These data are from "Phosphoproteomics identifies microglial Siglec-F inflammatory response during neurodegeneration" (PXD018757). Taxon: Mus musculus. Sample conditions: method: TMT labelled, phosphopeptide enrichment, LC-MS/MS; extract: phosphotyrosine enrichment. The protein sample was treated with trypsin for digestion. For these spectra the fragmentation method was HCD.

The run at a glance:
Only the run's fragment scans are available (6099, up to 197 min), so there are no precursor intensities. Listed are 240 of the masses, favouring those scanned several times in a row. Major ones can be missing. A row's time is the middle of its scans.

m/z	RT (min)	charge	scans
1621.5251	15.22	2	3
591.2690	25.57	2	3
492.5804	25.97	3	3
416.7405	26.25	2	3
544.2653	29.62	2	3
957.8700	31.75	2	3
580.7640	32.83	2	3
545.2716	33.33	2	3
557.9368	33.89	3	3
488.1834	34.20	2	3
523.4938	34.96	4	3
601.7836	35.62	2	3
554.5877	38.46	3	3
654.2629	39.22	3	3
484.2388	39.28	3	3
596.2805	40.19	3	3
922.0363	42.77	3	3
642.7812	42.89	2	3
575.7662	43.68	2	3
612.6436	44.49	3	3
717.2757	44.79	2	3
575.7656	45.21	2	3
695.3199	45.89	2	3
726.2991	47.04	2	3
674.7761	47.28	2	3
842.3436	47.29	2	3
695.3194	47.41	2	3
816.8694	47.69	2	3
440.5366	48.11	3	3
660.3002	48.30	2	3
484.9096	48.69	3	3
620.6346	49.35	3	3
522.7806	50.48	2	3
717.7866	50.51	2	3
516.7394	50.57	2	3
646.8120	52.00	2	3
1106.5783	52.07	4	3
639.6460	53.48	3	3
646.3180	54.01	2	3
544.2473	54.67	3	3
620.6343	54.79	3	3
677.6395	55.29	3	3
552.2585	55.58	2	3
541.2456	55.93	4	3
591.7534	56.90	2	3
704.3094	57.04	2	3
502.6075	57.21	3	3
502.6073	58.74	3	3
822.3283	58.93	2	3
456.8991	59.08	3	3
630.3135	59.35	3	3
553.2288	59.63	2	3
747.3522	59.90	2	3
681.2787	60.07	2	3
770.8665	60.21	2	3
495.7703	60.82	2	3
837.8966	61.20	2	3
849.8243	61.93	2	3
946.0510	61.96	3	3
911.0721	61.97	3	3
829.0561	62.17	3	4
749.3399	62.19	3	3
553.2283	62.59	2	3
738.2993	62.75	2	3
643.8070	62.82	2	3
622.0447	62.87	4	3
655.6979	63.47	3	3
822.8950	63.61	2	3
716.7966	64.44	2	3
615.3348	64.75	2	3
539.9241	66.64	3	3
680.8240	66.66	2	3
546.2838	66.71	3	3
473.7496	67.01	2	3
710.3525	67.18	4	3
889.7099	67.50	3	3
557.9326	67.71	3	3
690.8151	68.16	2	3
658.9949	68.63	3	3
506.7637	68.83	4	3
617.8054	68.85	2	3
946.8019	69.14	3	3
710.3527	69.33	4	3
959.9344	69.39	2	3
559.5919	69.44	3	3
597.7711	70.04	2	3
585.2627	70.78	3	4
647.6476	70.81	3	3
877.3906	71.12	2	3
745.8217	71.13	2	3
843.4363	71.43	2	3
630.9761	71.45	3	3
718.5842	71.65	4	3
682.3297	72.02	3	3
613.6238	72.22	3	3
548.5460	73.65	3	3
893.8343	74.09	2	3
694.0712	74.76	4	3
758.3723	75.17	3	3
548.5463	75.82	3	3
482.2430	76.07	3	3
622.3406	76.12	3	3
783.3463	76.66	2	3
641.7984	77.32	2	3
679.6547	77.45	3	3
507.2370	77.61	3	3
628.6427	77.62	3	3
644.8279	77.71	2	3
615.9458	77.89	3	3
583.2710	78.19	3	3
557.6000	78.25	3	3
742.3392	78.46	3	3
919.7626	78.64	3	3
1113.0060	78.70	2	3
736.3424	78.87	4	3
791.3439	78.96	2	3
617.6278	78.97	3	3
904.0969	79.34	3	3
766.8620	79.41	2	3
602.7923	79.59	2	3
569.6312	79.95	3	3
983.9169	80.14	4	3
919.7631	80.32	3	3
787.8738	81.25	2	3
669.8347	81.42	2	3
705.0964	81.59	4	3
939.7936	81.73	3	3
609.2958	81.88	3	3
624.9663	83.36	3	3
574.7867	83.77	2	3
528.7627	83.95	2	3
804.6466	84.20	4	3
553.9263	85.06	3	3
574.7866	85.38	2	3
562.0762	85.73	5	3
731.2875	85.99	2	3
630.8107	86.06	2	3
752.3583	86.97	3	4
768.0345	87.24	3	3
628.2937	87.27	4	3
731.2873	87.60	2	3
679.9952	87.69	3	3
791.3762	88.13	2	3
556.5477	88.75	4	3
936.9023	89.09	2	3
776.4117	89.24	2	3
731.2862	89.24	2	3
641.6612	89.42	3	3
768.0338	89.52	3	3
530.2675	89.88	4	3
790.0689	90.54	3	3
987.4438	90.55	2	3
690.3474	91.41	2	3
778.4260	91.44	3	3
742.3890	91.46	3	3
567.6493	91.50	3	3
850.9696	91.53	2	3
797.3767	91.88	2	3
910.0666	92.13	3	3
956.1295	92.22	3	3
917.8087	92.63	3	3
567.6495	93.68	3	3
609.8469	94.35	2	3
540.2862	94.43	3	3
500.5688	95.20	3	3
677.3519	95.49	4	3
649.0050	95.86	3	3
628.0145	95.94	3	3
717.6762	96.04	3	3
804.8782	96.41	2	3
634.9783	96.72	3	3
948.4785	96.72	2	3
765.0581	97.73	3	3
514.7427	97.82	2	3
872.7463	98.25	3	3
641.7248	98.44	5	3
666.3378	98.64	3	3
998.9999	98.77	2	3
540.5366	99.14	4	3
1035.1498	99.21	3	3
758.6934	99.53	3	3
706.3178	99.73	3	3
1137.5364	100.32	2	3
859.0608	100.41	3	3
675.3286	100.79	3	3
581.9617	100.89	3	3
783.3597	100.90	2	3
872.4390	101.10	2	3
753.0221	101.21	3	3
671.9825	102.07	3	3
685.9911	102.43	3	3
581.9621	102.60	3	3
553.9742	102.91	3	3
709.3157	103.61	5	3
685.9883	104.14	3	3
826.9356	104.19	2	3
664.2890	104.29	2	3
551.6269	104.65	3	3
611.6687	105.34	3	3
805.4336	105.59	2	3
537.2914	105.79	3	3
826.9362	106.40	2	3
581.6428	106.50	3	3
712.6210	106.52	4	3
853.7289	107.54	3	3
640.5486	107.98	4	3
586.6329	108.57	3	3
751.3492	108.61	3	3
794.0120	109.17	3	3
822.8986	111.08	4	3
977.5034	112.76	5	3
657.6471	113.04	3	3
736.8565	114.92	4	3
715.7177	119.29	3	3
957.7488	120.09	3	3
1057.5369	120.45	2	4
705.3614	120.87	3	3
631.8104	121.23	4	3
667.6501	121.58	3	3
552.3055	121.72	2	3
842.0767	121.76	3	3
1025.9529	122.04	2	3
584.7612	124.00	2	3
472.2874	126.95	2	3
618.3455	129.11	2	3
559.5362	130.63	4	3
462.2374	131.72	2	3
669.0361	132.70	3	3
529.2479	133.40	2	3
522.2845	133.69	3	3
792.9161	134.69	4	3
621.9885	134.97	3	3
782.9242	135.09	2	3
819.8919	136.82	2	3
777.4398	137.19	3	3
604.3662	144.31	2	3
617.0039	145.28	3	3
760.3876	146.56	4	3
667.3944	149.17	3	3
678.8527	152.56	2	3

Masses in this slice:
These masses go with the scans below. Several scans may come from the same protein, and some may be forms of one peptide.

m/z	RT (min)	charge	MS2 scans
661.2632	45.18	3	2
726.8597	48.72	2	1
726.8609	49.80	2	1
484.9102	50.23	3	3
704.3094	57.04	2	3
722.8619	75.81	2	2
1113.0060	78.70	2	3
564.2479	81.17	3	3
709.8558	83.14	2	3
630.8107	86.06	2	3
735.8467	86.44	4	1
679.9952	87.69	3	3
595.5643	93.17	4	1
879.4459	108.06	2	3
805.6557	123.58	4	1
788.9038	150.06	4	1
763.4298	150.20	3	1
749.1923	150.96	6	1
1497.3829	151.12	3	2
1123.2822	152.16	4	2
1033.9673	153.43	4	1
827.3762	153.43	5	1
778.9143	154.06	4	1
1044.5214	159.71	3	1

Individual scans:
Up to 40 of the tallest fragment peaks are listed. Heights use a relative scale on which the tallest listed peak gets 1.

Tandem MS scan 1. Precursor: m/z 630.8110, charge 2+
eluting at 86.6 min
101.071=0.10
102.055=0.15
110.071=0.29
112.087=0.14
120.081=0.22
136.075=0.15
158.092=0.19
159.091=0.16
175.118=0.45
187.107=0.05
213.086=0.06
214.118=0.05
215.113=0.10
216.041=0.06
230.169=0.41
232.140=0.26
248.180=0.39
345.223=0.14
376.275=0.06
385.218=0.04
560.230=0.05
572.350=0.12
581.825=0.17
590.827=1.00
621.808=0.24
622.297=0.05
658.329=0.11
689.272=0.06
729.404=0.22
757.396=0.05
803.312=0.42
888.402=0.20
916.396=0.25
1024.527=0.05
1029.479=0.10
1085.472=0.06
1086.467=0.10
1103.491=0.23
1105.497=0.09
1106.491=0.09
Top candidate: (+229.16)-SY(+79.97)ENLLGR
Est. probability: 0.99
Peaks accounted for: 175.118 -> y1, 803.312 -> b4, 230.169 -> cleaved tag, 232.140 -> y2, 916.396 -> b5, 621.808 -> parent-H2O++, 888.402 -> a5, 158.092 -> y1-NH3, 581.825 -> parent-H3PO4++, 102.055 -> E immonium, 136.075 -> Y immonium, 345.223 -> y3, 112.087 -> R-NH3 immonium, 572.350 -> y5, 215.113 -> y2-NH3, 1029.479 -> b6, 216.041 -> Y(ph) immonium, 689.272 -> b3, 622.297 -> parent-NH3++, 560.230 -> b2

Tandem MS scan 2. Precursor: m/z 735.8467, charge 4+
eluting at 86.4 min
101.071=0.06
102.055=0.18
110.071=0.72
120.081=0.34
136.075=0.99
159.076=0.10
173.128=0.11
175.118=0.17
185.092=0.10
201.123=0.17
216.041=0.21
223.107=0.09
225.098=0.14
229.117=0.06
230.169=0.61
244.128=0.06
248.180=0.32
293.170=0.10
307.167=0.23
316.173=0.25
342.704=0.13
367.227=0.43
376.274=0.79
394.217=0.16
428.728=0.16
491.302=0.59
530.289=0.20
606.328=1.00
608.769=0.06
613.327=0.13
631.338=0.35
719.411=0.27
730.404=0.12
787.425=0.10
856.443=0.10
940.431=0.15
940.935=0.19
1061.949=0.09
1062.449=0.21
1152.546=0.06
Top candidate: (+229.16)-HYTVGSYDSLTSHSDY(+79.97)VIDDK(+229.16)
Est. probability: 0.90
Peaks accounted for: 606.328 -> y3, 136.075 -> Y immonium, 376.274 -> y1, 110.071 -> H immonium, 230.169 -> cleaved tag, 491.302 -> y2, 367.227 -> b1, 631.338 -> b3, 719.411 -> y4, 316.173 -> b3++, 307.167 -> b3-H2O++, 1062.449 -> b16++ 13C, 216.041 -> Y(ph) immonium, 530.289 -> b2, 940.935 -> b15++ 13C, 201.123 -> int(TV), 428.728 -> b6-H2O++, 394.217 -> b5++, 940.431 -> b15++, 225.098 -> int(SH), 613.327 -> b3-H2O, 730.404 -> b4, 173.128 -> int(TV-CO), 856.443 -> b6-H2O, 787.425 -> b5, 1061.949 -> b16++, 229.117 -> int(ID), 1152.546 -> b8, 244.128 -> int(VGS)

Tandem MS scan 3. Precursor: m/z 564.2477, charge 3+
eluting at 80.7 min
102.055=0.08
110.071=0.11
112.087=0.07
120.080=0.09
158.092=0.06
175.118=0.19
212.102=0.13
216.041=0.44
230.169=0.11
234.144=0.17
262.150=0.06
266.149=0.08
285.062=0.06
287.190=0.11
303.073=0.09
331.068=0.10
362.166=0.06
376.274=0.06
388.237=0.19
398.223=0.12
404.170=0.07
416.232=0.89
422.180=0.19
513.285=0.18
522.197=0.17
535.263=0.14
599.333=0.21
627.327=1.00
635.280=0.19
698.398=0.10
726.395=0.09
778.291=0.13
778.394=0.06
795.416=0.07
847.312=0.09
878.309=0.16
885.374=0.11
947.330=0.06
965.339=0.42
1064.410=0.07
Top candidate: (+229.16)-GEPRGS(+79.97)TGLANS(+79.97)R
Est. probability: 0.40
Runners-up: (+229.16)-GEPRGS(+79.97)T(+79.97)GLANSR - 0.25; (+229.16)-GEPRGST(+79.97)GLANS(+79.97)R - 0.25
The doubt is over which residue is modified.
Peaks accounted for (first sequence): 416.232 -> b2, 965.339 -> y8, 175.118 -> y1, 388.237 -> a2, 513.285 -> b3, 398.223 -> b2-H2O, 230.169 -> cleaved tag, 287.190 -> b1, 102.055 -> E immonium, 112.087 -> R-NH3 immonium, 158.092 -> y1-NH3, 947.330 -> y8-H2O

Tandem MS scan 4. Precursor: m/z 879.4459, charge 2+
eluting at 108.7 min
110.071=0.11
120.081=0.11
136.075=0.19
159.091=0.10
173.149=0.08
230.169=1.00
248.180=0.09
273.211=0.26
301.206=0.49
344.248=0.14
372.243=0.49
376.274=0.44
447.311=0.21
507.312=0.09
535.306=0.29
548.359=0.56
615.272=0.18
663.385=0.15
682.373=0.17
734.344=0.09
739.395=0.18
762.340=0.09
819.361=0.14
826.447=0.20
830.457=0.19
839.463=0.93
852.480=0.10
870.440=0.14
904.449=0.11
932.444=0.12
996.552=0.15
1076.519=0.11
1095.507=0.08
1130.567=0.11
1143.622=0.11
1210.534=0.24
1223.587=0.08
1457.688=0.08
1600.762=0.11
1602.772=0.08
Top candidate: (+229.16)-AAY(+79.97)FGIYDTAK(+229.16)
Est. probability: 0.95
Peaks accounted for: 230.169 -> cleaved tag, 548.359 -> y3, 372.243 -> b2, 301.206 -> b1, 376.274 -> y1, 273.211 -> a1, 1210.534 -> b8, 447.311 -> y2, 826.447 -> y5, 830.457 -> parent-H3PO4++, 136.075 -> Y immonium, 615.272 -> b3, 996.552 -> y7, 663.385 -> y4, 870.440 -> parent-H2O++, 344.248 -> a2, 819.361 -> b5, 932.444 -> b6, 904.449 -> a6, 1143.622 -> y8, 120.081 -> F immonium, 762.340 -> b4, 734.344 -> a4, 1457.688 -> y10, 1095.507 -> b7

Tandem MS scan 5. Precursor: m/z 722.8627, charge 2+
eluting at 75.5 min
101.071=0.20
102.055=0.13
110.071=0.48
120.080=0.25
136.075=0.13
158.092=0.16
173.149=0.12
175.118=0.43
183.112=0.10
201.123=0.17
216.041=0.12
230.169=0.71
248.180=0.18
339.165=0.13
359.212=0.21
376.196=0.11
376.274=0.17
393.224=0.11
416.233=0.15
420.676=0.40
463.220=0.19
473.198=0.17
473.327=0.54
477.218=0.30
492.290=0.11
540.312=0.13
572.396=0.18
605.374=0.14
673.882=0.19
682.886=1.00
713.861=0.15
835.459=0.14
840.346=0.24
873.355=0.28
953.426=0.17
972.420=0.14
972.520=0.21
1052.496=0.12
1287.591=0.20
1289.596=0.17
Top candidate: (+229.16)-Y(+79.97)HTEIVFAR
Est. probability: 0.99
Peaks accounted for: 230.169 -> cleaved tag, 110.071 -> H immonium, 175.118 -> y1, 420.676 -> b4++, 477.218 -> b5++, 120.080 -> F immonium, 840.346 -> b4, 972.520 -> y8, 953.426 -> b5, 473.198 -> b1, 158.092 -> y1-NH3, 713.861 -> parent-H2O++, 605.374 -> y5, 835.459 -> y7, 136.075 -> Y immonium, 102.055 -> E immonium, 1052.496 -> b6, 216.041 -> Y(ph) immonium, 393.224 -> y3, 376.196 -> y3-NH3, 492.290 -> y4

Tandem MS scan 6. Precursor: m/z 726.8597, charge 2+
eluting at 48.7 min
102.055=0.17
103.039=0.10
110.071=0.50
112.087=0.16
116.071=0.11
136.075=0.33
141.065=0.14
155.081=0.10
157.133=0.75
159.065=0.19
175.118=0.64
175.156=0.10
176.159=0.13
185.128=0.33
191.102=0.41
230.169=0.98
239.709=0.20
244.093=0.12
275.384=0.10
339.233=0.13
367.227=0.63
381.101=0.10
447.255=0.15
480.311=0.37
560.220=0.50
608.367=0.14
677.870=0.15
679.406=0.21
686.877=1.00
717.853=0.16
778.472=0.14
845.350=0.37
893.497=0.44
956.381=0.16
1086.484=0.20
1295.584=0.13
Top candidate: (+229.16)-HLQAVDY(+79.97)AAR
Est. probability: 0.99
Peaks accounted for: 230.169 -> cleaved tag, 175.118 -> y1, 367.227 -> b1, 560.220 -> y4, 110.071 -> H immonium, 893.497 -> b6, 845.350 -> y7, 480.311 -> b2, 136.075 -> Y immonium, 679.406 -> b4, 1086.484 -> y9, 956.381 -> y8-NH3, 717.853 -> parent-H2O++, 112.087 -> R-NH3 immonium, 447.255 -> b6++, 677.870 -> parent-H3PO4++, 778.472 -> b5, 608.367 -> b3, 339.233 -> a1

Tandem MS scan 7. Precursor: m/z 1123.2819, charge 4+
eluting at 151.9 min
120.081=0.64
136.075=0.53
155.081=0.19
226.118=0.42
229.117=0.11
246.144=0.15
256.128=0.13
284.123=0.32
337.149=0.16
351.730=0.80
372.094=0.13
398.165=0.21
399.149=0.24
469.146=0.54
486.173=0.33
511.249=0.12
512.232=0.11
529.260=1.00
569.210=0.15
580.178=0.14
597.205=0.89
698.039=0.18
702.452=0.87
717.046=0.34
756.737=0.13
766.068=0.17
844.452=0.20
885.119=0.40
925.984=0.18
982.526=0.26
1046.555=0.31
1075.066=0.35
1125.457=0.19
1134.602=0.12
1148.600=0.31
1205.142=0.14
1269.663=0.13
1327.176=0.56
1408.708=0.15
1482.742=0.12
Top candidate: (+229.16)-K(+229.16)DPEERPTFEYLQGFLEDYFTATEPQY(+79.97)QPGENL
Est. probability: 0.90
Peaks accounted for: 529.260 -> y5, 597.205 -> int(PQY(+79.97)Q), 702.452 -> b2, 351.730 -> b2++, 120.081 -> F immonium, 1327.176 -> b18++, 469.146 -> int(PQY(+79.97)), 136.075 -> Y immonium, 226.118 -> int(PQ), 885.119 -> b18+++, 1075.066 -> b14++, 717.046 -> b14+++, 284.123 -> int(PGE), 1046.555 -> b13++, 1148.600 -> b15++, 982.526 -> b12++, 398.165 -> int(PGEN), 844.452 -> b10++, 155.081 -> int(PG), 1125.457 -> y9, 925.984 -> b11++, 698.039 -> b13+++, 766.068 -> b15+++, 246.144 -> y2, 1408.708 -> b19++, 1205.142 -> b16++, 1269.663 -> b17++, 372.094 -> int(QY(+79.97)), 511.249 -> y5-H2O, 229.117 -> y2-NH3, 512.232 -> y5-NH3

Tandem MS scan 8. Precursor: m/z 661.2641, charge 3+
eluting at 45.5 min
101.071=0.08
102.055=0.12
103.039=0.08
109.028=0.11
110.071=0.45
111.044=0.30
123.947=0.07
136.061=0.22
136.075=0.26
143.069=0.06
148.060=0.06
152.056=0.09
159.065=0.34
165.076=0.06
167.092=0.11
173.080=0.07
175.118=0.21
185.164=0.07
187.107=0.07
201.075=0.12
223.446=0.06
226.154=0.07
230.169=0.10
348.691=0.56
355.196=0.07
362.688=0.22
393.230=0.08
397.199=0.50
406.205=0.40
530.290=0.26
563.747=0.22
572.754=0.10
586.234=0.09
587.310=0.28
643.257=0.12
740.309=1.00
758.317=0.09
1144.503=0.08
Top candidate: (+229.16)-YHGHSMSDPGVS(+79.97)Y(+79.97)R
Est. probability: 0.98
Peaks accounted for: 740.309 -> y6-H3PO4, 397.199 -> b5-H2O++, 110.071 -> H immonium, 406.205 -> b5++, 587.310 -> b3, 136.075 -> Y immonium, 530.290 -> b2, 563.747 -> b8-H2O++, 362.688 -> b4++, 175.118 -> y1, 643.257 -> y5-H3PO4, 230.169 -> cleaved tag, 572.754 -> b8++, 586.234 -> y4-H3PO4, 393.230 -> b1, 1144.503 -> b8

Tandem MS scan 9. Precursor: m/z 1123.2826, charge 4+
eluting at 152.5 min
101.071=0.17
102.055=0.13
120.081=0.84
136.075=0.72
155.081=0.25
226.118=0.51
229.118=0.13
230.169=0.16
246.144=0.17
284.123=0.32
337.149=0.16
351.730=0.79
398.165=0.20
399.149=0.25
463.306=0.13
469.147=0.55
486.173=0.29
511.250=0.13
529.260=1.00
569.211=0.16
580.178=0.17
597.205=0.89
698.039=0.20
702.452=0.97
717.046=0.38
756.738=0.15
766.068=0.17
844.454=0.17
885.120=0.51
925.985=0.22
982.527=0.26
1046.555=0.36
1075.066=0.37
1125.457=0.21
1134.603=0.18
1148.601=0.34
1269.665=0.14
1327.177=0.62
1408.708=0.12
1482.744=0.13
Same precursor as scan 7. The peaks in common include scan 7's b15+++, b17++, b18++, b18+++, b19++, y2, y5 and y9.
Top candidate: (+229.16)-K(+229.16)DPEERPTFEYLQGFLEDYFTATEPQY(+79.97)QPGENL
Est. probability: 0.90
Peaks accounted for: 529.260 -> y5, 702.452 -> b2, 597.205 -> int(PQY(+79.97)Q), 120.081 -> F immonium, 351.730 -> b2++, 136.075 -> Y immonium, 1327.177 -> b18++, 469.147 -> int(PQY(+79.97)), 226.118 -> int(PQ), 885.120 -> b18+++, 717.046 -> b14+++, 1075.066 -> b14++, 1046.555 -> b13++, 1148.601 -> b15++, 284.123 -> int(PGE), 982.527 -> b12++, 155.081 -> int(PG), 925.985 -> b11++, 1125.457 -> y9, 398.165 -> int(PGEN), 698.039 -> b13+++, 844.454 -> b10++, 766.068 -> b15+++, 246.144 -> y2, 101.071 -> Q immonium, 230.169 -> cleaved tag, 1269.665 -> b17++, 229.118 -> y2-NH3, 511.250 -> y5-H2O, 102.055 -> E immonium, 1408.708 -> b19++

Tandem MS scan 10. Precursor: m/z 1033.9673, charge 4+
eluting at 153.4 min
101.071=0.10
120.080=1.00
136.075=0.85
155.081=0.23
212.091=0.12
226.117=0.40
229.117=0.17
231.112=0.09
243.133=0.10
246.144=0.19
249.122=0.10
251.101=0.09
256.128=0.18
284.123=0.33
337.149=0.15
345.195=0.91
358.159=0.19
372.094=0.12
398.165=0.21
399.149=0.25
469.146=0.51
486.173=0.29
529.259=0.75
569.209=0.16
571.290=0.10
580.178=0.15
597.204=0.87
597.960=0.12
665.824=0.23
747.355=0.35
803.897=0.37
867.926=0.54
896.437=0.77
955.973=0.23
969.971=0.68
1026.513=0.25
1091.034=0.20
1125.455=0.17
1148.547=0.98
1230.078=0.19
Relative to scan 7, the neutral mass is about 357.26 Da lighter. Recurring here: scan 7's y2, y5 and y9. Moved by the same mass, divided by the ion's charge: that scan's b2 to 345.195 (b1 here), b10++ to 665.824 (b9++ here), b11++ to 747.355 (b10++ here), b12++ to 803.897 (b11++ here), b13++ to 867.926 (b12++ here).
Top candidate: (+229.16)-DPEERPTFEYLQGFLEDYFTATEPQY(+79.97)QPGENL
Est. probability: 0.90
Peaks accounted for: 120.080 -> F immonium, 1148.547 -> b17++, 345.195 -> b1, 597.204 -> int(PQY(+79.97)Q), 136.075 -> Y immonium, 896.437 -> b13++, 529.259 -> y5, 969.971 -> b14++, 867.926 -> b12++, 469.146 -> int(PQY(+79.97)), 226.117 -> int(PQ), 803.897 -> b11++, 747.355 -> b10++, 284.123 -> int(PGE), 1026.513 -> b15++, 665.824 -> b9++, 155.081 -> int(PG), 398.165 -> int(PGEN), 1091.034 -> b16++, 246.144 -> y2, 1230.078 -> b18++, 358.159 -> y3-NH3, 1125.455 -> y9, 229.117 -> y2-NH3, 372.094 -> int(QY(+79.97)), 249.122 -> int(TF), 101.071 -> Q immonium, 571.290 -> b3, 243.133 -> int(LE), 231.112 -> int(TF-H2O)

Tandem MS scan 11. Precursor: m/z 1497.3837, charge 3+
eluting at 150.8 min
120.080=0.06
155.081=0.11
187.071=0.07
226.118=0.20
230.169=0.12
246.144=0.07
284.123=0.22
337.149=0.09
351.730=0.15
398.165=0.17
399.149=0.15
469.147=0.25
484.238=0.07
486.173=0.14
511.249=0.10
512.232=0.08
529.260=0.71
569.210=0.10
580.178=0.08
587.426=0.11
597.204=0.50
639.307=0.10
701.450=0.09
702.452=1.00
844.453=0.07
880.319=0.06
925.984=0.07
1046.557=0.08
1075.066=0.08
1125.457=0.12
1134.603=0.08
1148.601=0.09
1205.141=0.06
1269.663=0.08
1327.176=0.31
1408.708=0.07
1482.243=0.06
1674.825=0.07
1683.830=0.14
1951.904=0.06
The same neutral mass as scan 9, at another charge, but 2 min earlier. Recurring here: scan 9's b14++, b15++, b17++, b18++, b19++, y2, y5 and y9.
Top candidate: (+229.16)-K(+229.16)DPEERPTFEYLQGFLEDYFTATEPQY(+79.97)QPGENL
Est. probability: 0.90
Peaks accounted for: 702.452 -> b2, 529.260 -> y5, 597.204 -> int(PQY(+79.97)Q), 1327.176 -> b18++, 469.147 -> int(PQY(+79.97)), 284.123 -> int(PGE), 226.118 -> int(PQ), 398.165 -> int(PGEN), 351.730 -> b2++, 1125.457 -> y9, 230.169 -> cleaved tag, 155.081 -> int(PG), 587.426 -> b1, 639.307 -> y6-H2O, 511.249 -> y5-H2O, 1148.601 -> b15++, 1075.066 -> b14++, 1046.557 -> b13++, 512.232 -> y5-NH3, 1269.663 -> b17++, 187.071 -> int(GE), 1408.708 -> b19++, 1674.825 -> b24-NH3++, 925.984 -> b11++, 844.453 -> b10++, 246.144 -> y2, 1482.243 -> b20++, 1205.141 -> b16++, 120.080 -> F immonium

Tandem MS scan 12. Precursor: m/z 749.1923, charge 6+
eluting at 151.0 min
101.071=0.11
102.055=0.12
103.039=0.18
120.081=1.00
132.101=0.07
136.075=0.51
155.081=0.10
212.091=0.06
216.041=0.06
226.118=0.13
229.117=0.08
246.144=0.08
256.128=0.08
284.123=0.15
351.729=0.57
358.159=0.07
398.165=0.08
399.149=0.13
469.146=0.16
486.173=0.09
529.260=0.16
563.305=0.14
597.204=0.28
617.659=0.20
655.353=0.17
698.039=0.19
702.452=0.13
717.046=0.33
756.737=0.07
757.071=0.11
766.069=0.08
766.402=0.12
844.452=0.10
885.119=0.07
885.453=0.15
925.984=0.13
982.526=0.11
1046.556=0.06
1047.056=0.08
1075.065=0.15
Top candidate: (+229.16)-K(+229.16)DPEERPTFEYLQGFLEDYFTATEPQY(+79.97)QPGENL
Est. probability: 0.50
Runners-up: (+229.16)-K(+229.16)DPEERPTFEYLQGFLEDY(+79.97)FTATEPQYQPGENL - 0.40; something else - 0.10
The doubt is over which residue is modified.
Peaks accounted for (first sequence): 120.081 -> F immonium, 351.729 -> b2++, 136.075 -> Y immonium, 717.046 -> b14+++, 597.204 -> int(PQY(+79.97)Q), 617.659 -> b11+++, 698.039 -> b13+++, 655.353 -> b12+++, 529.260 -> y5, 469.146 -> int(PQY(+79.97)), 885.453 -> b18+++ 13C, 1075.065 -> b14++, 284.123 -> int(PGE), 563.305 -> b10+++, 226.118 -> int(PQ), 925.984 -> b11++, 702.452 -> b2, 766.402 -> b15+++ 13C, 102.055 -> E immonium, 982.526 -> b12++, 101.071 -> Q immonium, 155.081 -> int(PG), 844.452 -> b10++, 1047.056 -> b13++ 13C, 246.144 -> y2, 398.165 -> int(PGEN), 229.117 -> y2-NH3, 766.069 -> b15+++, 358.159 -> y3-NH3, 885.119 -> b18+++, 132.101 -> y1, 1046.556 -> b13++, 216.041 -> Y(ph) immonium

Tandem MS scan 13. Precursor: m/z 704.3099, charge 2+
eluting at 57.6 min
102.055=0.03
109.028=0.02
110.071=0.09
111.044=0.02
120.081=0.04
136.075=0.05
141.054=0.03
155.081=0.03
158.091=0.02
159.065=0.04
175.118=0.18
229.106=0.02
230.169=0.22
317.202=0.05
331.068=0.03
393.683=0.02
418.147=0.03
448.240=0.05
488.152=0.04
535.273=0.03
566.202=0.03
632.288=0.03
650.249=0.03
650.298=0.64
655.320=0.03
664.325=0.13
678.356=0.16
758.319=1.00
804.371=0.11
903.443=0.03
Top candidate: (+229.16)-SMSDPGVSY(+79.97)R
Est. probability: 0.99
Peaks accounted for: 758.319 -> y6, 650.298 -> b4, 230.169 -> cleaved tag, 175.118 -> y1, 804.371 -> b6, 136.075 -> Y immonium, 448.240 -> b2, 317.202 -> b1, 488.152 -> y3-NH3, 535.273 -> b3, 331.068 -> int(SY(+79.97)), 155.081 -> int(PG), 655.320 -> parent-H3PO4++, 903.443 -> b7, 632.288 -> b4-H2O, 418.147 -> y2, 158.091 -> y1-NH3

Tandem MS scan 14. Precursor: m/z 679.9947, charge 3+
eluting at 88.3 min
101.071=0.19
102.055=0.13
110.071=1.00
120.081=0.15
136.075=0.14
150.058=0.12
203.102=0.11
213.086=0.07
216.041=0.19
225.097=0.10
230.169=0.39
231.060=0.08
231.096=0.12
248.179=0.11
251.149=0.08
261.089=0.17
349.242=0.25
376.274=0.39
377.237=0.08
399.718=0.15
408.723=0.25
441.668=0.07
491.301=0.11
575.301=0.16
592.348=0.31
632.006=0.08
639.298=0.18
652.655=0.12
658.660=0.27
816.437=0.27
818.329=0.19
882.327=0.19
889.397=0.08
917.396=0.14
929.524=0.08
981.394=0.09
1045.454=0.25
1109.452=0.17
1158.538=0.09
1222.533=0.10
Top candidate: (+229.16)-FM(+15.99)DY(+79.97)VQLHSTDK(+229.16)
Est. probability: 0.99
Peaks accounted for: 110.071 -> H immonium, 230.169 -> cleaved tag, 376.274 -> y1, 592.348 -> y3, 816.437 -> y5, 658.660 -> parent-CH4SO+++, 408.723 -> y5++, 1045.454 -> b6-CH4SO, 349.242 -> a1, 101.071 -> Q immonium, 818.329 -> b4-CH4SO, 882.327 -> b4, 216.041 -> Y(ph) immonium, 639.298 -> b3, 1109.452 -> b6, 575.301 -> b3-CH4SO, 399.718 -> y5-H2O++, 120.081 -> F immonium, 917.396 -> b5-CH4SO, 136.075 -> Y immonium, 491.301 -> y2, 225.097 -> int(HS), 1222.533 -> b7, 1158.538 -> b7-CH4SO, 981.394 -> b5, 251.149 -> int(LH), 377.237 -> b1, 929.524 -> y6

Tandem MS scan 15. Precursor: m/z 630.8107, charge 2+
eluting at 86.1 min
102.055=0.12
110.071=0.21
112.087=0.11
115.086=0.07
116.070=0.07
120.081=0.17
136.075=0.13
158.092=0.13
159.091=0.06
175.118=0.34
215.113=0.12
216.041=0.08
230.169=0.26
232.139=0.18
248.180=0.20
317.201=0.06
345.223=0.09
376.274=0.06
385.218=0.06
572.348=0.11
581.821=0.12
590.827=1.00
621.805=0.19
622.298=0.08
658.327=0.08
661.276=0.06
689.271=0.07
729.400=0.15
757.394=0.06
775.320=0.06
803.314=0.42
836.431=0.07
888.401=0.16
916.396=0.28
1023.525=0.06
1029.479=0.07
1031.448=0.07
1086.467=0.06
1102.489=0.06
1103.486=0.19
The same precursor as scan 1. The peaks in common include scan 1's b3, b4, b5, b6, y1, y2, y3 and y5.
Top candidate: (+229.16)-SY(+79.97)ENLLGR
Est. probability: 0.99
Peaks accounted for: 803.314 -> b4, 175.118 -> y1, 916.396 -> b5, 230.169 -> cleaved tag, 621.805 -> parent-H2O++, 232.139 -> y2, 888.401 -> a5, 136.075 -> Y immonium, 158.092 -> y1-NH3, 581.821 -> parent-H3PO4++, 215.113 -> y2-NH3, 102.055 -> E immonium, 572.348 -> y5, 112.087 -> R-NH3 immonium, 345.223 -> y3, 622.298 -> parent-NH3++, 216.041 -> Y(ph) immonium, 689.271 -> b3, 1029.479 -> b6, 317.201 -> b1, 775.320 -> a4, 661.276 -> a3

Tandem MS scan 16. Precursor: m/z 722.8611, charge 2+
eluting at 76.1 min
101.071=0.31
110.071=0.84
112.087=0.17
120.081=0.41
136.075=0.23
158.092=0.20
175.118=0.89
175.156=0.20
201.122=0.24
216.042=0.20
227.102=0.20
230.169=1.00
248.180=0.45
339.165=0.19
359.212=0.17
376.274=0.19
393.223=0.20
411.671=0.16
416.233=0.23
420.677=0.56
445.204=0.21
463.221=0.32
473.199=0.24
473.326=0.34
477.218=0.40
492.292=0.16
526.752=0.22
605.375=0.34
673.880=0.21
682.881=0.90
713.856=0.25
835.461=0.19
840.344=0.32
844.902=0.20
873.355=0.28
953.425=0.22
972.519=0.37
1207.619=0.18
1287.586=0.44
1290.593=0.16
The same precursor as scan 5. The peaks in common include scan 5's b5, b5++, y1, y3, y4, y5, y7 and y8.
Top candidate: (+229.16)-Y(+79.97)HTEIVFAR
Est. probability: 0.99
Peaks accounted for: 230.169 -> cleaved tag, 175.118 -> y1, 110.071 -> H immonium, 420.677 -> b4++, 120.081 -> F immonium, 477.218 -> b5++, 972.519 -> y8, 605.375 -> y5, 840.344 -> b4, 713.856 -> parent-H2O++, 473.199 -> b1, 136.075 -> Y immonium, 526.752 -> b6++, 953.425 -> b5, 445.204 -> a1, 393.223 -> y3, 216.042 -> Y(ph) immonium, 158.092 -> y1-NH3, 835.461 -> y7, 112.087 -> R-NH3 immonium, 411.671 -> b4-H2O++, 492.292 -> y4

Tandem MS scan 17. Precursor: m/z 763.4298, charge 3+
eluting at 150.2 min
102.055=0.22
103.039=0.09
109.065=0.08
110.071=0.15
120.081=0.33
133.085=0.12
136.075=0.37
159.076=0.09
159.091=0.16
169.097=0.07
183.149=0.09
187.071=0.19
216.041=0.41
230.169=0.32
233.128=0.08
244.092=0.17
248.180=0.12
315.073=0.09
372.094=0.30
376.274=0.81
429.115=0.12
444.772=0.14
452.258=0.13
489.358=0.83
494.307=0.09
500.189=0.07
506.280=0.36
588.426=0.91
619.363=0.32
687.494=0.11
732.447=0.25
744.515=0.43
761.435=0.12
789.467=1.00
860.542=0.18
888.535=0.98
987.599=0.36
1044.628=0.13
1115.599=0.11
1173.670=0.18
Top candidate: (+229.16)-FEILGVVGEGAY(+79.97)GVVLK(+229.16)
Est. probability: 0.99
Peaks accounted for: 789.467 -> b5, 888.535 -> b6, 588.426 -> y3, 489.358 -> y2, 376.274 -> y1, 744.515 -> y5, 216.041 -> Y(ph) immonium, 136.075 -> Y immonium, 987.599 -> b7, 506.280 -> b2, 120.081 -> F immonium, 619.363 -> b3, 230.169 -> cleaved tag, 372.094 -> int(GAY(+79.97)), 732.447 -> b4, 102.055 -> E immonium, 187.071 -> int(GE), 1173.670 -> b9, 860.542 -> a6, 244.092 -> int(GEG), 1044.628 -> b8, 429.115 -> int(GAY(+79.97)G), 1115.599 -> y8, 687.494 -> y4, 315.073 -> int(AY(+79.97)), 159.076 -> int(GE-CO)

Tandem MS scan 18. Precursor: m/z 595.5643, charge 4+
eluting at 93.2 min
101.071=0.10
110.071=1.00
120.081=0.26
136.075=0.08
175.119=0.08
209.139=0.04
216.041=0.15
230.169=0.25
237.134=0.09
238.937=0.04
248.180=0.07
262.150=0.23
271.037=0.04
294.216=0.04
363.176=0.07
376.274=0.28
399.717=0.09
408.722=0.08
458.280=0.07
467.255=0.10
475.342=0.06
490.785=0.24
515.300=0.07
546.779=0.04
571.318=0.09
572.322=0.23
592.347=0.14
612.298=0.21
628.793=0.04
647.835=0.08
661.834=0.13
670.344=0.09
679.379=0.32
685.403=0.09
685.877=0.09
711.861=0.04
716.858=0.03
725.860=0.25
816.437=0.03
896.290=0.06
Against scan 14, the neutral mass is about 341.27 Da heavier. The peaks in common include that scan's y1, y3, y5 and y5++.
Top candidate: (+229.16)-K(+229.16)FMDY(+79.97)VQLHSTDK(+229.16)
Est. probability: 0.99
Peaks accounted for: 110.071 -> H immonium, 679.379 -> y4, 376.274 -> y1, 120.081 -> F immonium, 725.860 -> b7++, 230.169 -> cleaved tag, 490.785 -> b4++, 612.298 -> b5++, 216.041 -> Y(ph) immonium, 592.347 -> y3, 661.834 -> b6++, 101.071 -> Q immonium, 399.717 -> y5-H2O++, 408.722 -> y5++, 136.075 -> Y immonium, 294.216 -> b1++, 716.858 -> b7-H2O++, 816.437 -> y5

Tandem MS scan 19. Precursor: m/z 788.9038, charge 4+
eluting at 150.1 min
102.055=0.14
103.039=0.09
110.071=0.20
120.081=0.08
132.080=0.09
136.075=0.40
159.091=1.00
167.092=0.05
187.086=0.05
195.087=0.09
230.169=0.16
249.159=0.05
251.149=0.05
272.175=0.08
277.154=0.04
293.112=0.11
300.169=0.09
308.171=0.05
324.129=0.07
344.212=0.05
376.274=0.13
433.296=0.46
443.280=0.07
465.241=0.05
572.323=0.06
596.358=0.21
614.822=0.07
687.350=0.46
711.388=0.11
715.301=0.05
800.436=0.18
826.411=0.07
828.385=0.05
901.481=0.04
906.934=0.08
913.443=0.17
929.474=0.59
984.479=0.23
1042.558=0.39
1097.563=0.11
Top candidate: (+229.16)-NVEDIELWLYEVEGHLASDDYGK(+229.16)
Est. probability: 0.90
Peaks accounted for: 159.091 -> W immonium, 929.474 -> b6, 433.296 -> y2, 687.350 -> b4, 136.075 -> Y immonium, 1042.558 -> b7, 984.479 -> y7, 596.358 -> y3, 110.071 -> H immonium, 800.436 -> b5, 913.443 -> y6, 230.169 -> cleaved tag, 102.055 -> E immonium, 376.274 -> y1, 293.112 -> int(YE), 1097.563 -> y8, 711.388 -> y4, 195.087 -> int(GH), 300.169 -> int(LW), 272.175 -> int(LW-CO), 443.280 -> b2, 324.129 -> int(EGH), 826.411 -> y5, 572.323 -> b3, 251.149 -> int(HL), 167.092 -> int(GH-CO), 344.212 -> b1, 249.159 -> int(LY-CO), 308.171 -> int(GHL), 277.154 -> int(LY), 901.481 -> a6

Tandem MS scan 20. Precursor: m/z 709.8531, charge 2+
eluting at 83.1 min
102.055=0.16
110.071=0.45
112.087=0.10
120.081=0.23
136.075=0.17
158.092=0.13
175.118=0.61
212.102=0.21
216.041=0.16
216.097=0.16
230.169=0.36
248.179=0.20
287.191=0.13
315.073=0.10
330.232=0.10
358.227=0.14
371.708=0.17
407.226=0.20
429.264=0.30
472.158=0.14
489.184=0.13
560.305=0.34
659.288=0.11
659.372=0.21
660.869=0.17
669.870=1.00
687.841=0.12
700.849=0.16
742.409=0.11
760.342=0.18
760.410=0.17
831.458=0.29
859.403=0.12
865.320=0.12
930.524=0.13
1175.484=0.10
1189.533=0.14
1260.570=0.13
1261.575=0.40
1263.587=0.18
Top candidate: (+229.16)-GAAMVTAVAY(+79.97)R
Est. probability: 0.99
Peaks accounted for: 175.118 -> y1, 230.169 -> cleaved tag, 560.305 -> b4, 429.264 -> b3, 831.458 -> b7, 659.372 -> b5, 760.342 -> y6, 136.075 -> Y immonium, 660.869 -> parent-H3PO4++, 700.849 -> parent-H2O++, 216.041 -> Y(ph) immonium, 358.227 -> b2, 472.158 -> y3-NH3, 158.092 -> y1-NH3, 930.524 -> b8, 287.191 -> b1, 489.184 -> y3, 859.403 -> y7, 659.288 -> y5, 742.409 -> b6-H2O, 315.073 -> int(AY(+79.97)), 112.087 -> R-NH3 immonium, 330.232 -> a2

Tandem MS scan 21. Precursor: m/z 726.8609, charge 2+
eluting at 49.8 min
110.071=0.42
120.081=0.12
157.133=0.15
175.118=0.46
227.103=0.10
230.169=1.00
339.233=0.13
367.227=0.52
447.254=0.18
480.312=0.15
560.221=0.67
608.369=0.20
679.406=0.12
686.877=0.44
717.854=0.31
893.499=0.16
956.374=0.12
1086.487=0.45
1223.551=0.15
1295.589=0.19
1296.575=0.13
The same precursor as scan 6. Shared peaks include that scan's b2, b3, b4, b6, b6++, y1, y4 and y9.
Top candidate: (+229.16)-HLQAVDY(+79.97)AAR
Est. probability: 0.99
Peaks accounted for: 230.169 -> cleaved tag, 560.221 -> y4, 367.227 -> b1, 175.118 -> y1, 1086.487 -> y9, 110.071 -> H immonium, 717.854 -> parent-H2O++, 608.369 -> b3, 447.254 -> b6++, 893.499 -> b6, 480.312 -> b2, 339.233 -> a1, 679.406 -> b4

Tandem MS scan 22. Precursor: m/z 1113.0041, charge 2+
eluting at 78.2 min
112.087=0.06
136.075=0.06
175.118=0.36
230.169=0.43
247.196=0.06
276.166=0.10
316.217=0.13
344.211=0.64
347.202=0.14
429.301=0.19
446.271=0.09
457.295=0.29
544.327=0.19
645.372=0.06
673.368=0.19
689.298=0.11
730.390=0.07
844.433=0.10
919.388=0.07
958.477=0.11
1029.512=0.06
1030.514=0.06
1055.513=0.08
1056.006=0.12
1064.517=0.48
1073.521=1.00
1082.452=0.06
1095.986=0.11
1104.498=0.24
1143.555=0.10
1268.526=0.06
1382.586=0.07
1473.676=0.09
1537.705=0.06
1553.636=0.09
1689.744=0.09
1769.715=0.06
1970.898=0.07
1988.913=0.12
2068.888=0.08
Top candidate: (+229.16)-NLSEGNNANYTEY(+79.97)VATR
Est. probability: 0.99
Peaks accounted for: 344.211 -> b1, 230.169 -> cleaved tag, 175.118 -> y1, 457.295 -> b2, 1104.498 -> parent-NH3++, 544.327 -> b3, 429.301 -> a2, 673.368 -> b4, 347.202 -> y3, 316.217 -> a1, 689.298 -> y5, 958.477 -> b7, 1143.555 -> b9, 276.166 -> y2, 844.433 -> b6, 446.271 -> y4, 919.388 -> y7, 730.390 -> b5, 645.372 -> a4, 1030.514 -> b8 13C, 1029.512 -> b8, 112.087 -> R-NH3 immonium, 136.075 -> Y immonium, 1082.452 -> y8

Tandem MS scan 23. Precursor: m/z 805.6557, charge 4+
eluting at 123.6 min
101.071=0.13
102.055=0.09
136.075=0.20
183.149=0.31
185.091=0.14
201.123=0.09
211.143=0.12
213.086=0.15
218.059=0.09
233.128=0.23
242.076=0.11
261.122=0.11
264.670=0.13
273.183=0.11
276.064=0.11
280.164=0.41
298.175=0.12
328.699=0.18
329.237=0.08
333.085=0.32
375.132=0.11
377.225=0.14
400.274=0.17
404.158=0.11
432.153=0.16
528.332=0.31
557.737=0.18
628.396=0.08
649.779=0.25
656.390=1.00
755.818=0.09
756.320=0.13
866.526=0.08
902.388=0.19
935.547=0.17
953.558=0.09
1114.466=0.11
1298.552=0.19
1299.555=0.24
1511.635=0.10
Top candidate: (+229.16)-VAQQPLSLVGC(+57.02)DVLPDPSPDHLY(+79.97)SFR
Est. probability: 0.90
Peaks accounted for: 656.390 -> b4, 280.164 -> int(PLS-H2O), 333.085 -> int(GC(+57.02)D), 528.332 -> b3, 183.149 -> int(PL-CO), 649.779 -> y10++, 1299.555 -> y10 13C, 136.075 -> Y immonium, 1298.552 -> y10, 902.388 -> y6, 557.737 -> y8++, 935.547 -> b7-H2O, 400.274 -> b2, 432.153 -> int(VGC(+57.02)D), 213.086 -> int(PD), 185.091 -> int(PS), 101.071 -> Q immonium, 756.320 -> y12++ 13C, 298.175 -> int(PLS), 211.143 -> int(PL), 375.132 -> int(C(+57.02)DV), 276.064 -> int(C(+57.02)D), 1114.466 -> y8, 755.818 -> y12++, 218.059 -> int(GC(+57.02)), 953.558 -> b7, 201.123 -> int(LS), 329.237 -> b1, 628.396 -> a4, 866.526 -> b6

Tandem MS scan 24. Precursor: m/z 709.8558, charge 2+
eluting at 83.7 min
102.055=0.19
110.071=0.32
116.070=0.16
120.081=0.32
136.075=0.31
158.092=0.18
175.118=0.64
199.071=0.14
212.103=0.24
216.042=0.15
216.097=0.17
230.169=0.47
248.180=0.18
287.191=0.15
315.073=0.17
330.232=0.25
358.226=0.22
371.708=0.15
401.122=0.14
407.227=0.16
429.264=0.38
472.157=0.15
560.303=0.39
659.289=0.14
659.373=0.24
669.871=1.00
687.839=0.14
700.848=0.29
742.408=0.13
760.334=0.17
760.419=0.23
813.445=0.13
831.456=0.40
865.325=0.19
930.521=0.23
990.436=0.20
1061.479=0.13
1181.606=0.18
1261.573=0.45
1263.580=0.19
The same precursor as scan 20. Shared peaks include that scan's b3, b4, b5, b7, b8, y1, y5 and y6.
Top candidate: (+229.16)-GAAMVTAVAY(+79.97)R
Est. probability: 0.99
Peaks accounted for: 175.118 -> y1, 230.169 -> cleaved tag, 831.456 -> b7, 560.303 -> b4, 429.264 -> b3, 136.075 -> Y immonium, 700.848 -> parent-H2O++, 330.232 -> a2, 659.373 -> b5, 760.419 -> b6, 930.521 -> b8, 358.226 -> b2, 990.436 -> y8, 158.092 -> y1-NH3, 315.073 -> int(AY(+79.97)), 760.334 -> y6, 287.191 -> b1, 472.157 -> y3-NH3, 216.042 -> Y(ph) immonium, 401.122 -> y2-NH3, 659.289 -> y5, 1061.479 -> y9, 742.408 -> b6-H2O, 813.445 -> b7-H2O

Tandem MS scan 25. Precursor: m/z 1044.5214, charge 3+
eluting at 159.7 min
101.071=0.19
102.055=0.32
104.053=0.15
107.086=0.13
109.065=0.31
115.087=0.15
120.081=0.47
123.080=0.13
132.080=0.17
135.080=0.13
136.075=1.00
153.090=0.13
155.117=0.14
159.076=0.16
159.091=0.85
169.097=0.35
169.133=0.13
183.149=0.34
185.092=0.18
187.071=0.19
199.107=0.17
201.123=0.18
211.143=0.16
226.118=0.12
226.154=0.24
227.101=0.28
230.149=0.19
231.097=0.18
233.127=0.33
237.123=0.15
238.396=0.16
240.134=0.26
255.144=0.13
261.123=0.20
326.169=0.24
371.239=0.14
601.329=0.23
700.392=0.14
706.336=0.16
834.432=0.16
Top candidate: no peptide assigned

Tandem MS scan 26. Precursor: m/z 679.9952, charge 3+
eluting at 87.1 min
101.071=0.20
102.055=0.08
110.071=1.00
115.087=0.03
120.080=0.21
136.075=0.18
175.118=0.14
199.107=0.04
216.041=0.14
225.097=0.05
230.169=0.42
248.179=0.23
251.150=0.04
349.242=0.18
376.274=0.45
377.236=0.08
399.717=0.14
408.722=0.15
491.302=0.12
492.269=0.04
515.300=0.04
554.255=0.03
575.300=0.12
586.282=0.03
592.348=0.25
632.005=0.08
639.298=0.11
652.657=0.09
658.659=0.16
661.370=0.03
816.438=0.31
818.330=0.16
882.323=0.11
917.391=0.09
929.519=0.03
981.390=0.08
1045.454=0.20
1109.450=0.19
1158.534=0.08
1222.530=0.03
The same precursor as scan 14. Recurring here: that scan's b6, b7, y1, y2, y3, y5, y5++ and y6.
Top candidate: (+229.16)-FM(+15.99)DY(+79.97)VQLHSTDK(+229.16)
Est. probability: 0.99
Peaks accounted for: 110.071 -> H immonium, 376.274 -> y1, 230.169 -> cleaved tag, 816.438 -> y5, 592.348 -> y3, 120.080 -> F immonium, 1045.454 -> b6-CH4SO, 101.071 -> Q immonium, 1109.450 -> b6, 349.242 -> a1, 136.075 -> Y immonium, 818.330 -> b4-CH4SO, 658.659 -> parent-CH4SO+++, 408.722 -> y5++, 399.717 -> y5-H2O++, 216.041 -> Y(ph) immonium, 575.300 -> b3-CH4SO, 491.302 -> y2, 882.323 -> b4, 639.298 -> b3, 917.391 -> b5-CH4SO, 981.390 -> b5, 1158.534 -> b7-CH4SO, 377.236 -> b1, 225.097 -> int(HS), 251.150 -> int(LH), 1222.530 -> b7, 661.370 -> y4-H2O, 929.519 -> y6

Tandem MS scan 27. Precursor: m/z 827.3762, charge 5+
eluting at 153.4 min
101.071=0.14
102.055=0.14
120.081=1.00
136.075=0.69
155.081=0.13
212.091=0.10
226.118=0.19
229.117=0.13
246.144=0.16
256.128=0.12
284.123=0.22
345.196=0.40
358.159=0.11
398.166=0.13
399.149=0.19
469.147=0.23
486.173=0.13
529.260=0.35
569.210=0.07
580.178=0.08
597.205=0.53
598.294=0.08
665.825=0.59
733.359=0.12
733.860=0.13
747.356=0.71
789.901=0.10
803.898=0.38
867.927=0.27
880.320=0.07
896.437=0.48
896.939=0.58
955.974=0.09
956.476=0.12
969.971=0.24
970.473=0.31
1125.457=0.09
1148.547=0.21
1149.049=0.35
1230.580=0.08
Same neutral mass as scan 10, in a different charge state and at about the same time. Shared peaks include scan 10's b11++, b12++, b13++, b14++, b17++, y2, y5 and y9.
Top candidate: (+229.16)-DPEERPTFEYLQGFLEDYFTATEPQY(+79.97)QPGENL
Est. probability: 0.80
Runners-up: (+229.16)-DPEERPTFEYLQGFLEDY(+79.97)FTATEPQYQPGENL - 0.10
The doubt is over which residue is modified.
Peaks accounted for (first sequence): 120.081 -> F immonium, 747.356 -> b10++, 136.075 -> Y immonium, 665.825 -> b9++, 896.939 -> b13++ 13C, 597.205 -> int(PQY(+79.97)Q), 896.437 -> b13++, 345.196 -> b1, 803.898 -> b11++, 1149.049 -> b17++ 13C, 529.260 -> y5, 970.473 -> b14++ 13C, 867.927 -> b12++, 969.971 -> b14++, 469.147 -> int(PQY(+79.97)), 284.123 -> int(PGE), 1148.547 -> b17++, 226.118 -> int(PQ), 246.144 -> y2, 101.071 -> Q immonium, 102.055 -> E immonium, 155.081 -> int(PG), 398.166 -> int(PGEN), 229.117 -> y2-NH3, 358.159 -> y3-NH3, 1125.457 -> y9

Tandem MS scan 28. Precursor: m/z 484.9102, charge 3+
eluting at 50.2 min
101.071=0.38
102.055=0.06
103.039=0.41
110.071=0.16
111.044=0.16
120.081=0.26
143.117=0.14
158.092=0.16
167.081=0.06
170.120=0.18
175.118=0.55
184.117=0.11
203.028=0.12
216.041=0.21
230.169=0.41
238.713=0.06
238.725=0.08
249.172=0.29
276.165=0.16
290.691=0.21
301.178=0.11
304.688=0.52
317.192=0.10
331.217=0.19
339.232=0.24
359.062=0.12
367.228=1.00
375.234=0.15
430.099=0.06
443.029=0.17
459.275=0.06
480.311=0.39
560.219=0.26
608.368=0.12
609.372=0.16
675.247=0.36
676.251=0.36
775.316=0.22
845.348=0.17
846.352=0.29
Same neutral mass as scan 21, at another charge and at about the same time. The peaks in common include that scan's b1, b2, b3, y1 and y4.
Top candidate: (+229.16)-HLQAVDY(+79.97)AAR
Est. probability: 0.99
Peaks accounted for: 367.228 -> b1, 175.118 -> y1, 304.688 -> b3++, 230.169 -> cleaved tag, 480.311 -> b2, 101.071 -> Q immonium, 675.247 -> y5, 560.219 -> y4, 339.232 -> a1, 216.041 -> Y(ph) immonium, 845.348 -> y7, 110.071 -> H immonium, 158.092 -> y1-NH3, 608.368 -> b3, 359.062 -> int(DY(+79.97)), 184.117 -> b1++, 317.192 -> y3, 430.099 -> int(DY(+79.97)A)

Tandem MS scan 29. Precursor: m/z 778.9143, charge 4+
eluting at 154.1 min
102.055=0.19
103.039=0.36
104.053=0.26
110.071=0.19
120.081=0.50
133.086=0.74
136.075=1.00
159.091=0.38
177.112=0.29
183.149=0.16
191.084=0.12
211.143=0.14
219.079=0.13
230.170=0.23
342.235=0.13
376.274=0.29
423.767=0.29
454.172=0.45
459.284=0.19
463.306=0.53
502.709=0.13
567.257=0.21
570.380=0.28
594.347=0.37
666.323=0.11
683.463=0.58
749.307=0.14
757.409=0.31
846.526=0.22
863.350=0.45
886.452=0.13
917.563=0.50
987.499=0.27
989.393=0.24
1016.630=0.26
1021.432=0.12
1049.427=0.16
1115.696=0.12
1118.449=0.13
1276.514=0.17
Top candidate: (+229.16)-LVQLYAVVSEEPIY(+79.97)IVTEYMSK(+229.16)
Est. probability: 0.95
Runners-up: (+229.16)-LVQLYAVVS(+79.97)EEPIYIVTEYMSK(+229.16) - 0.05
The doubt is over which residue is modified.
Peaks accounted for (first sequence): 136.075 -> Y immonium, 683.463 -> b4, 463.306 -> y2, 917.563 -> b6, 454.172 -> int(PIY(+79.97)), 594.347 -> y3, 757.409 -> y4, 376.274 -> y1, 570.380 -> b3, 987.499 -> y6, 1016.630 -> b7, 104.053 -> M immonium, 230.170 -> cleaved tag, 846.526 -> b5, 567.257 -> int(PIY(+79.97)I), 102.055 -> E immonium, 183.149 -> int(PI-CO), 211.143 -> int(PI), 219.079 -> int(MS), 886.452 -> y5, 1115.696 -> b8, 191.084 -> int(MS-CO), 666.323 -> int(PIY(+79.97)IV)

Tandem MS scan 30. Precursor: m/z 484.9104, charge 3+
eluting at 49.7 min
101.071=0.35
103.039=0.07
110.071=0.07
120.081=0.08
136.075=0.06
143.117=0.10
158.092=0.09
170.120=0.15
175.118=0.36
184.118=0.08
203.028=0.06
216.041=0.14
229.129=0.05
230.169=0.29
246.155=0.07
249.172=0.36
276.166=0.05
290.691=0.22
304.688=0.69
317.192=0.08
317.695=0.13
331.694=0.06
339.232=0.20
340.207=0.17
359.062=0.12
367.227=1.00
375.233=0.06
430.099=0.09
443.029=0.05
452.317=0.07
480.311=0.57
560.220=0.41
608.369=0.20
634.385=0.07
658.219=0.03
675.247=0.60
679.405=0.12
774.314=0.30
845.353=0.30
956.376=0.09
The same precursor as scan 28. Shared peaks include scan 28's b2, b3, b3++, y1, y3, y4, y5 and y7.
Top candidate: (+229.16)-HLQAVDY(+79.97)AAR
Est. probability: 0.99
Peaks accounted for: 367.227 -> b1, 304.688 -> b3++, 675.247 -> y5, 480.311 -> b2, 560.220 -> y4, 175.118 -> y1, 101.071 -> Q immonium, 845.353 -> y7, 774.314 -> y6, 230.169 -> cleaved tag, 608.369 -> b3, 339.232 -> a1, 340.207 -> b4++, 216.041 -> Y(ph) immonium, 679.405 -> b4, 359.062 -> int(DY(+79.97)), 158.092 -> y1-NH3, 430.099 -> int(DY(+79.97)A), 956.376 -> y8-NH3, 184.118 -> b1++, 317.192 -> y3, 452.317 -> a2, 110.071 -> H immonium, 246.155 -> y2, 136.075 -> Y immonium, 331.694 -> b4-NH3++, 229.129 -> y2-NH3, 658.219 -> y5-NH3

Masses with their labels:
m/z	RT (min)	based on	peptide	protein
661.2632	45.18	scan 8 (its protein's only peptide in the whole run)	(+229.16)-YHGHSMSDPGVS(+79.97)Y(+79.97)R	Pdha1 (rests on one peptide)
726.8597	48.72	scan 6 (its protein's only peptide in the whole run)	(+229.16)-HLQAVDY(+79.97)AAR	Sv2a (rests on one peptide)
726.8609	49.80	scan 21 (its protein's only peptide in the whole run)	(+229.16)-HLQAVDY(+79.97)AAR	Sv2a (rests on one peptide)
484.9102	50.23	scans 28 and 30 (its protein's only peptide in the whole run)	(+229.16)-HLQAVDY(+79.97)AAR	Sv2a (rests on one peptide)
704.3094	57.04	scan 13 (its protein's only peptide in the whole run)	(+229.16)-SMSDPGVSY(+79.97)R	Pdha1 (rests on one peptide)
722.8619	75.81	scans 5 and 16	(+229.16)-Y(+79.97)HTEIVFAR	Atp1a1
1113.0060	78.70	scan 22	(+229.16)-NLSEGNNANYTEY(+79.97)VATR	Cdkl5
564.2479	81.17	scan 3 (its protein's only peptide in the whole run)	(+229.16)-GEPRGS(+79.97)TGLANS(+79.97)R (site uncertain)	Nbr1 (rests on one peptide)
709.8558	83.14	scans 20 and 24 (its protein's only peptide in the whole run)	(+229.16)-GAAMVTAVAY(+79.97)R	Hk1 (or a close relative) (rests on one peptide)
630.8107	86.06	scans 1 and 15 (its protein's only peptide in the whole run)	(+229.16)-SY(+79.97)ENLLGR	Ajm1 (rests on one peptide)
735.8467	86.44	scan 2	(+229.16)-HYTVGSYDSLTSHSDY(+79.97)VIDDK(+229.16)	Shank3
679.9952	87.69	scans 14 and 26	(+229.16)-FM(+15.99)DY(+79.97)VQLHSTDK(+229.16)	Shank3
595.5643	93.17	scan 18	(+229.16)-K(+229.16)FMDY(+79.97)VQLHSTDK(+229.16)	Shank3
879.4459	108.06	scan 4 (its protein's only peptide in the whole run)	(+229.16)-AAY(+79.97)FGIYDTAK(+229.16)	Slc25a5 (rests on one peptide)
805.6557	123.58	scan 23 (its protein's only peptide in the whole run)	(+229.16)-VAQQPLSLVGC(+57.02)DVLPDPSPDHLY(+79.97)SFR	Afap1l2 (rests on one peptide)
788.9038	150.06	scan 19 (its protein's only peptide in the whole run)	(+229.16)-NVEDIELWLYEVEGHLASDDYGK(+229.16)	Sptan1 (rests on one peptide)
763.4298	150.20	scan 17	(+229.16)-FEILGVVGEGAY(+79.97)GVVLK(+229.16)	Cdkl5
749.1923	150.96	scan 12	(+229.16)-K(+229.16)DPEERPTFEYLQGFLEDYFTATEPQY(+79.97)QPGENL (site uncertain)	Fyn
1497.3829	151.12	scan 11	(+229.16)-K(+229.16)DPEERPTFEYLQGFLEDYFTATEPQY(+79.97)QPGENL	Fyn
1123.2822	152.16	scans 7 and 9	(+229.16)-K(+229.16)DPEERPTFEYLQGFLEDYFTATEPQY(+79.97)QPGENL	Fyn
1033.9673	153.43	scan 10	(+229.16)-DPEERPTFEYLQGFLEDYFTATEPQY(+79.97)QPGENL	Fyn
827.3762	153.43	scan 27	(+229.16)-DPEERPTFEYLQGFLEDYFTATEPQY(+79.97)QPGENL (site uncertain)	Fyn
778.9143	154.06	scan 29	(+229.16)-LVQLYAVVSEEPIY(+79.97)IVTEYMSK(+229.16) (site uncertain)	Fyn
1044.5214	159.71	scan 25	not assigned	-

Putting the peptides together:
- Scans 2, 14, 18 and 26: 3 peptides of SH3 and multiple ankyrin repeat domains protein 3 (Shank3, Q4ACU6). These scans cover residues 118-130 and 549-569 of its 1730 residues.
- Scans 7, 9, 10, 11, 12, 27 and 29: 3 peptides of Tyrosine-protein kinase Fyn (Fyn, P39688). These scans cover residues 326-347 and 505-537 of its 537 residues.
- Scans 8 and 13: 2 peptides of Pyruvate dehydrogenase E1 component subunit alpha, somatic form, mitochondrial (Pdha1, P35486). These scans cover residues 289-302 of its 390 residues.
- Scans 17 and 22: 2 peptides of Cyclin-dependent kinase-like 5 (Cdkl5, Q3UTQ8). These scans cover residues 13-29 and 159-175 of its 938 residues.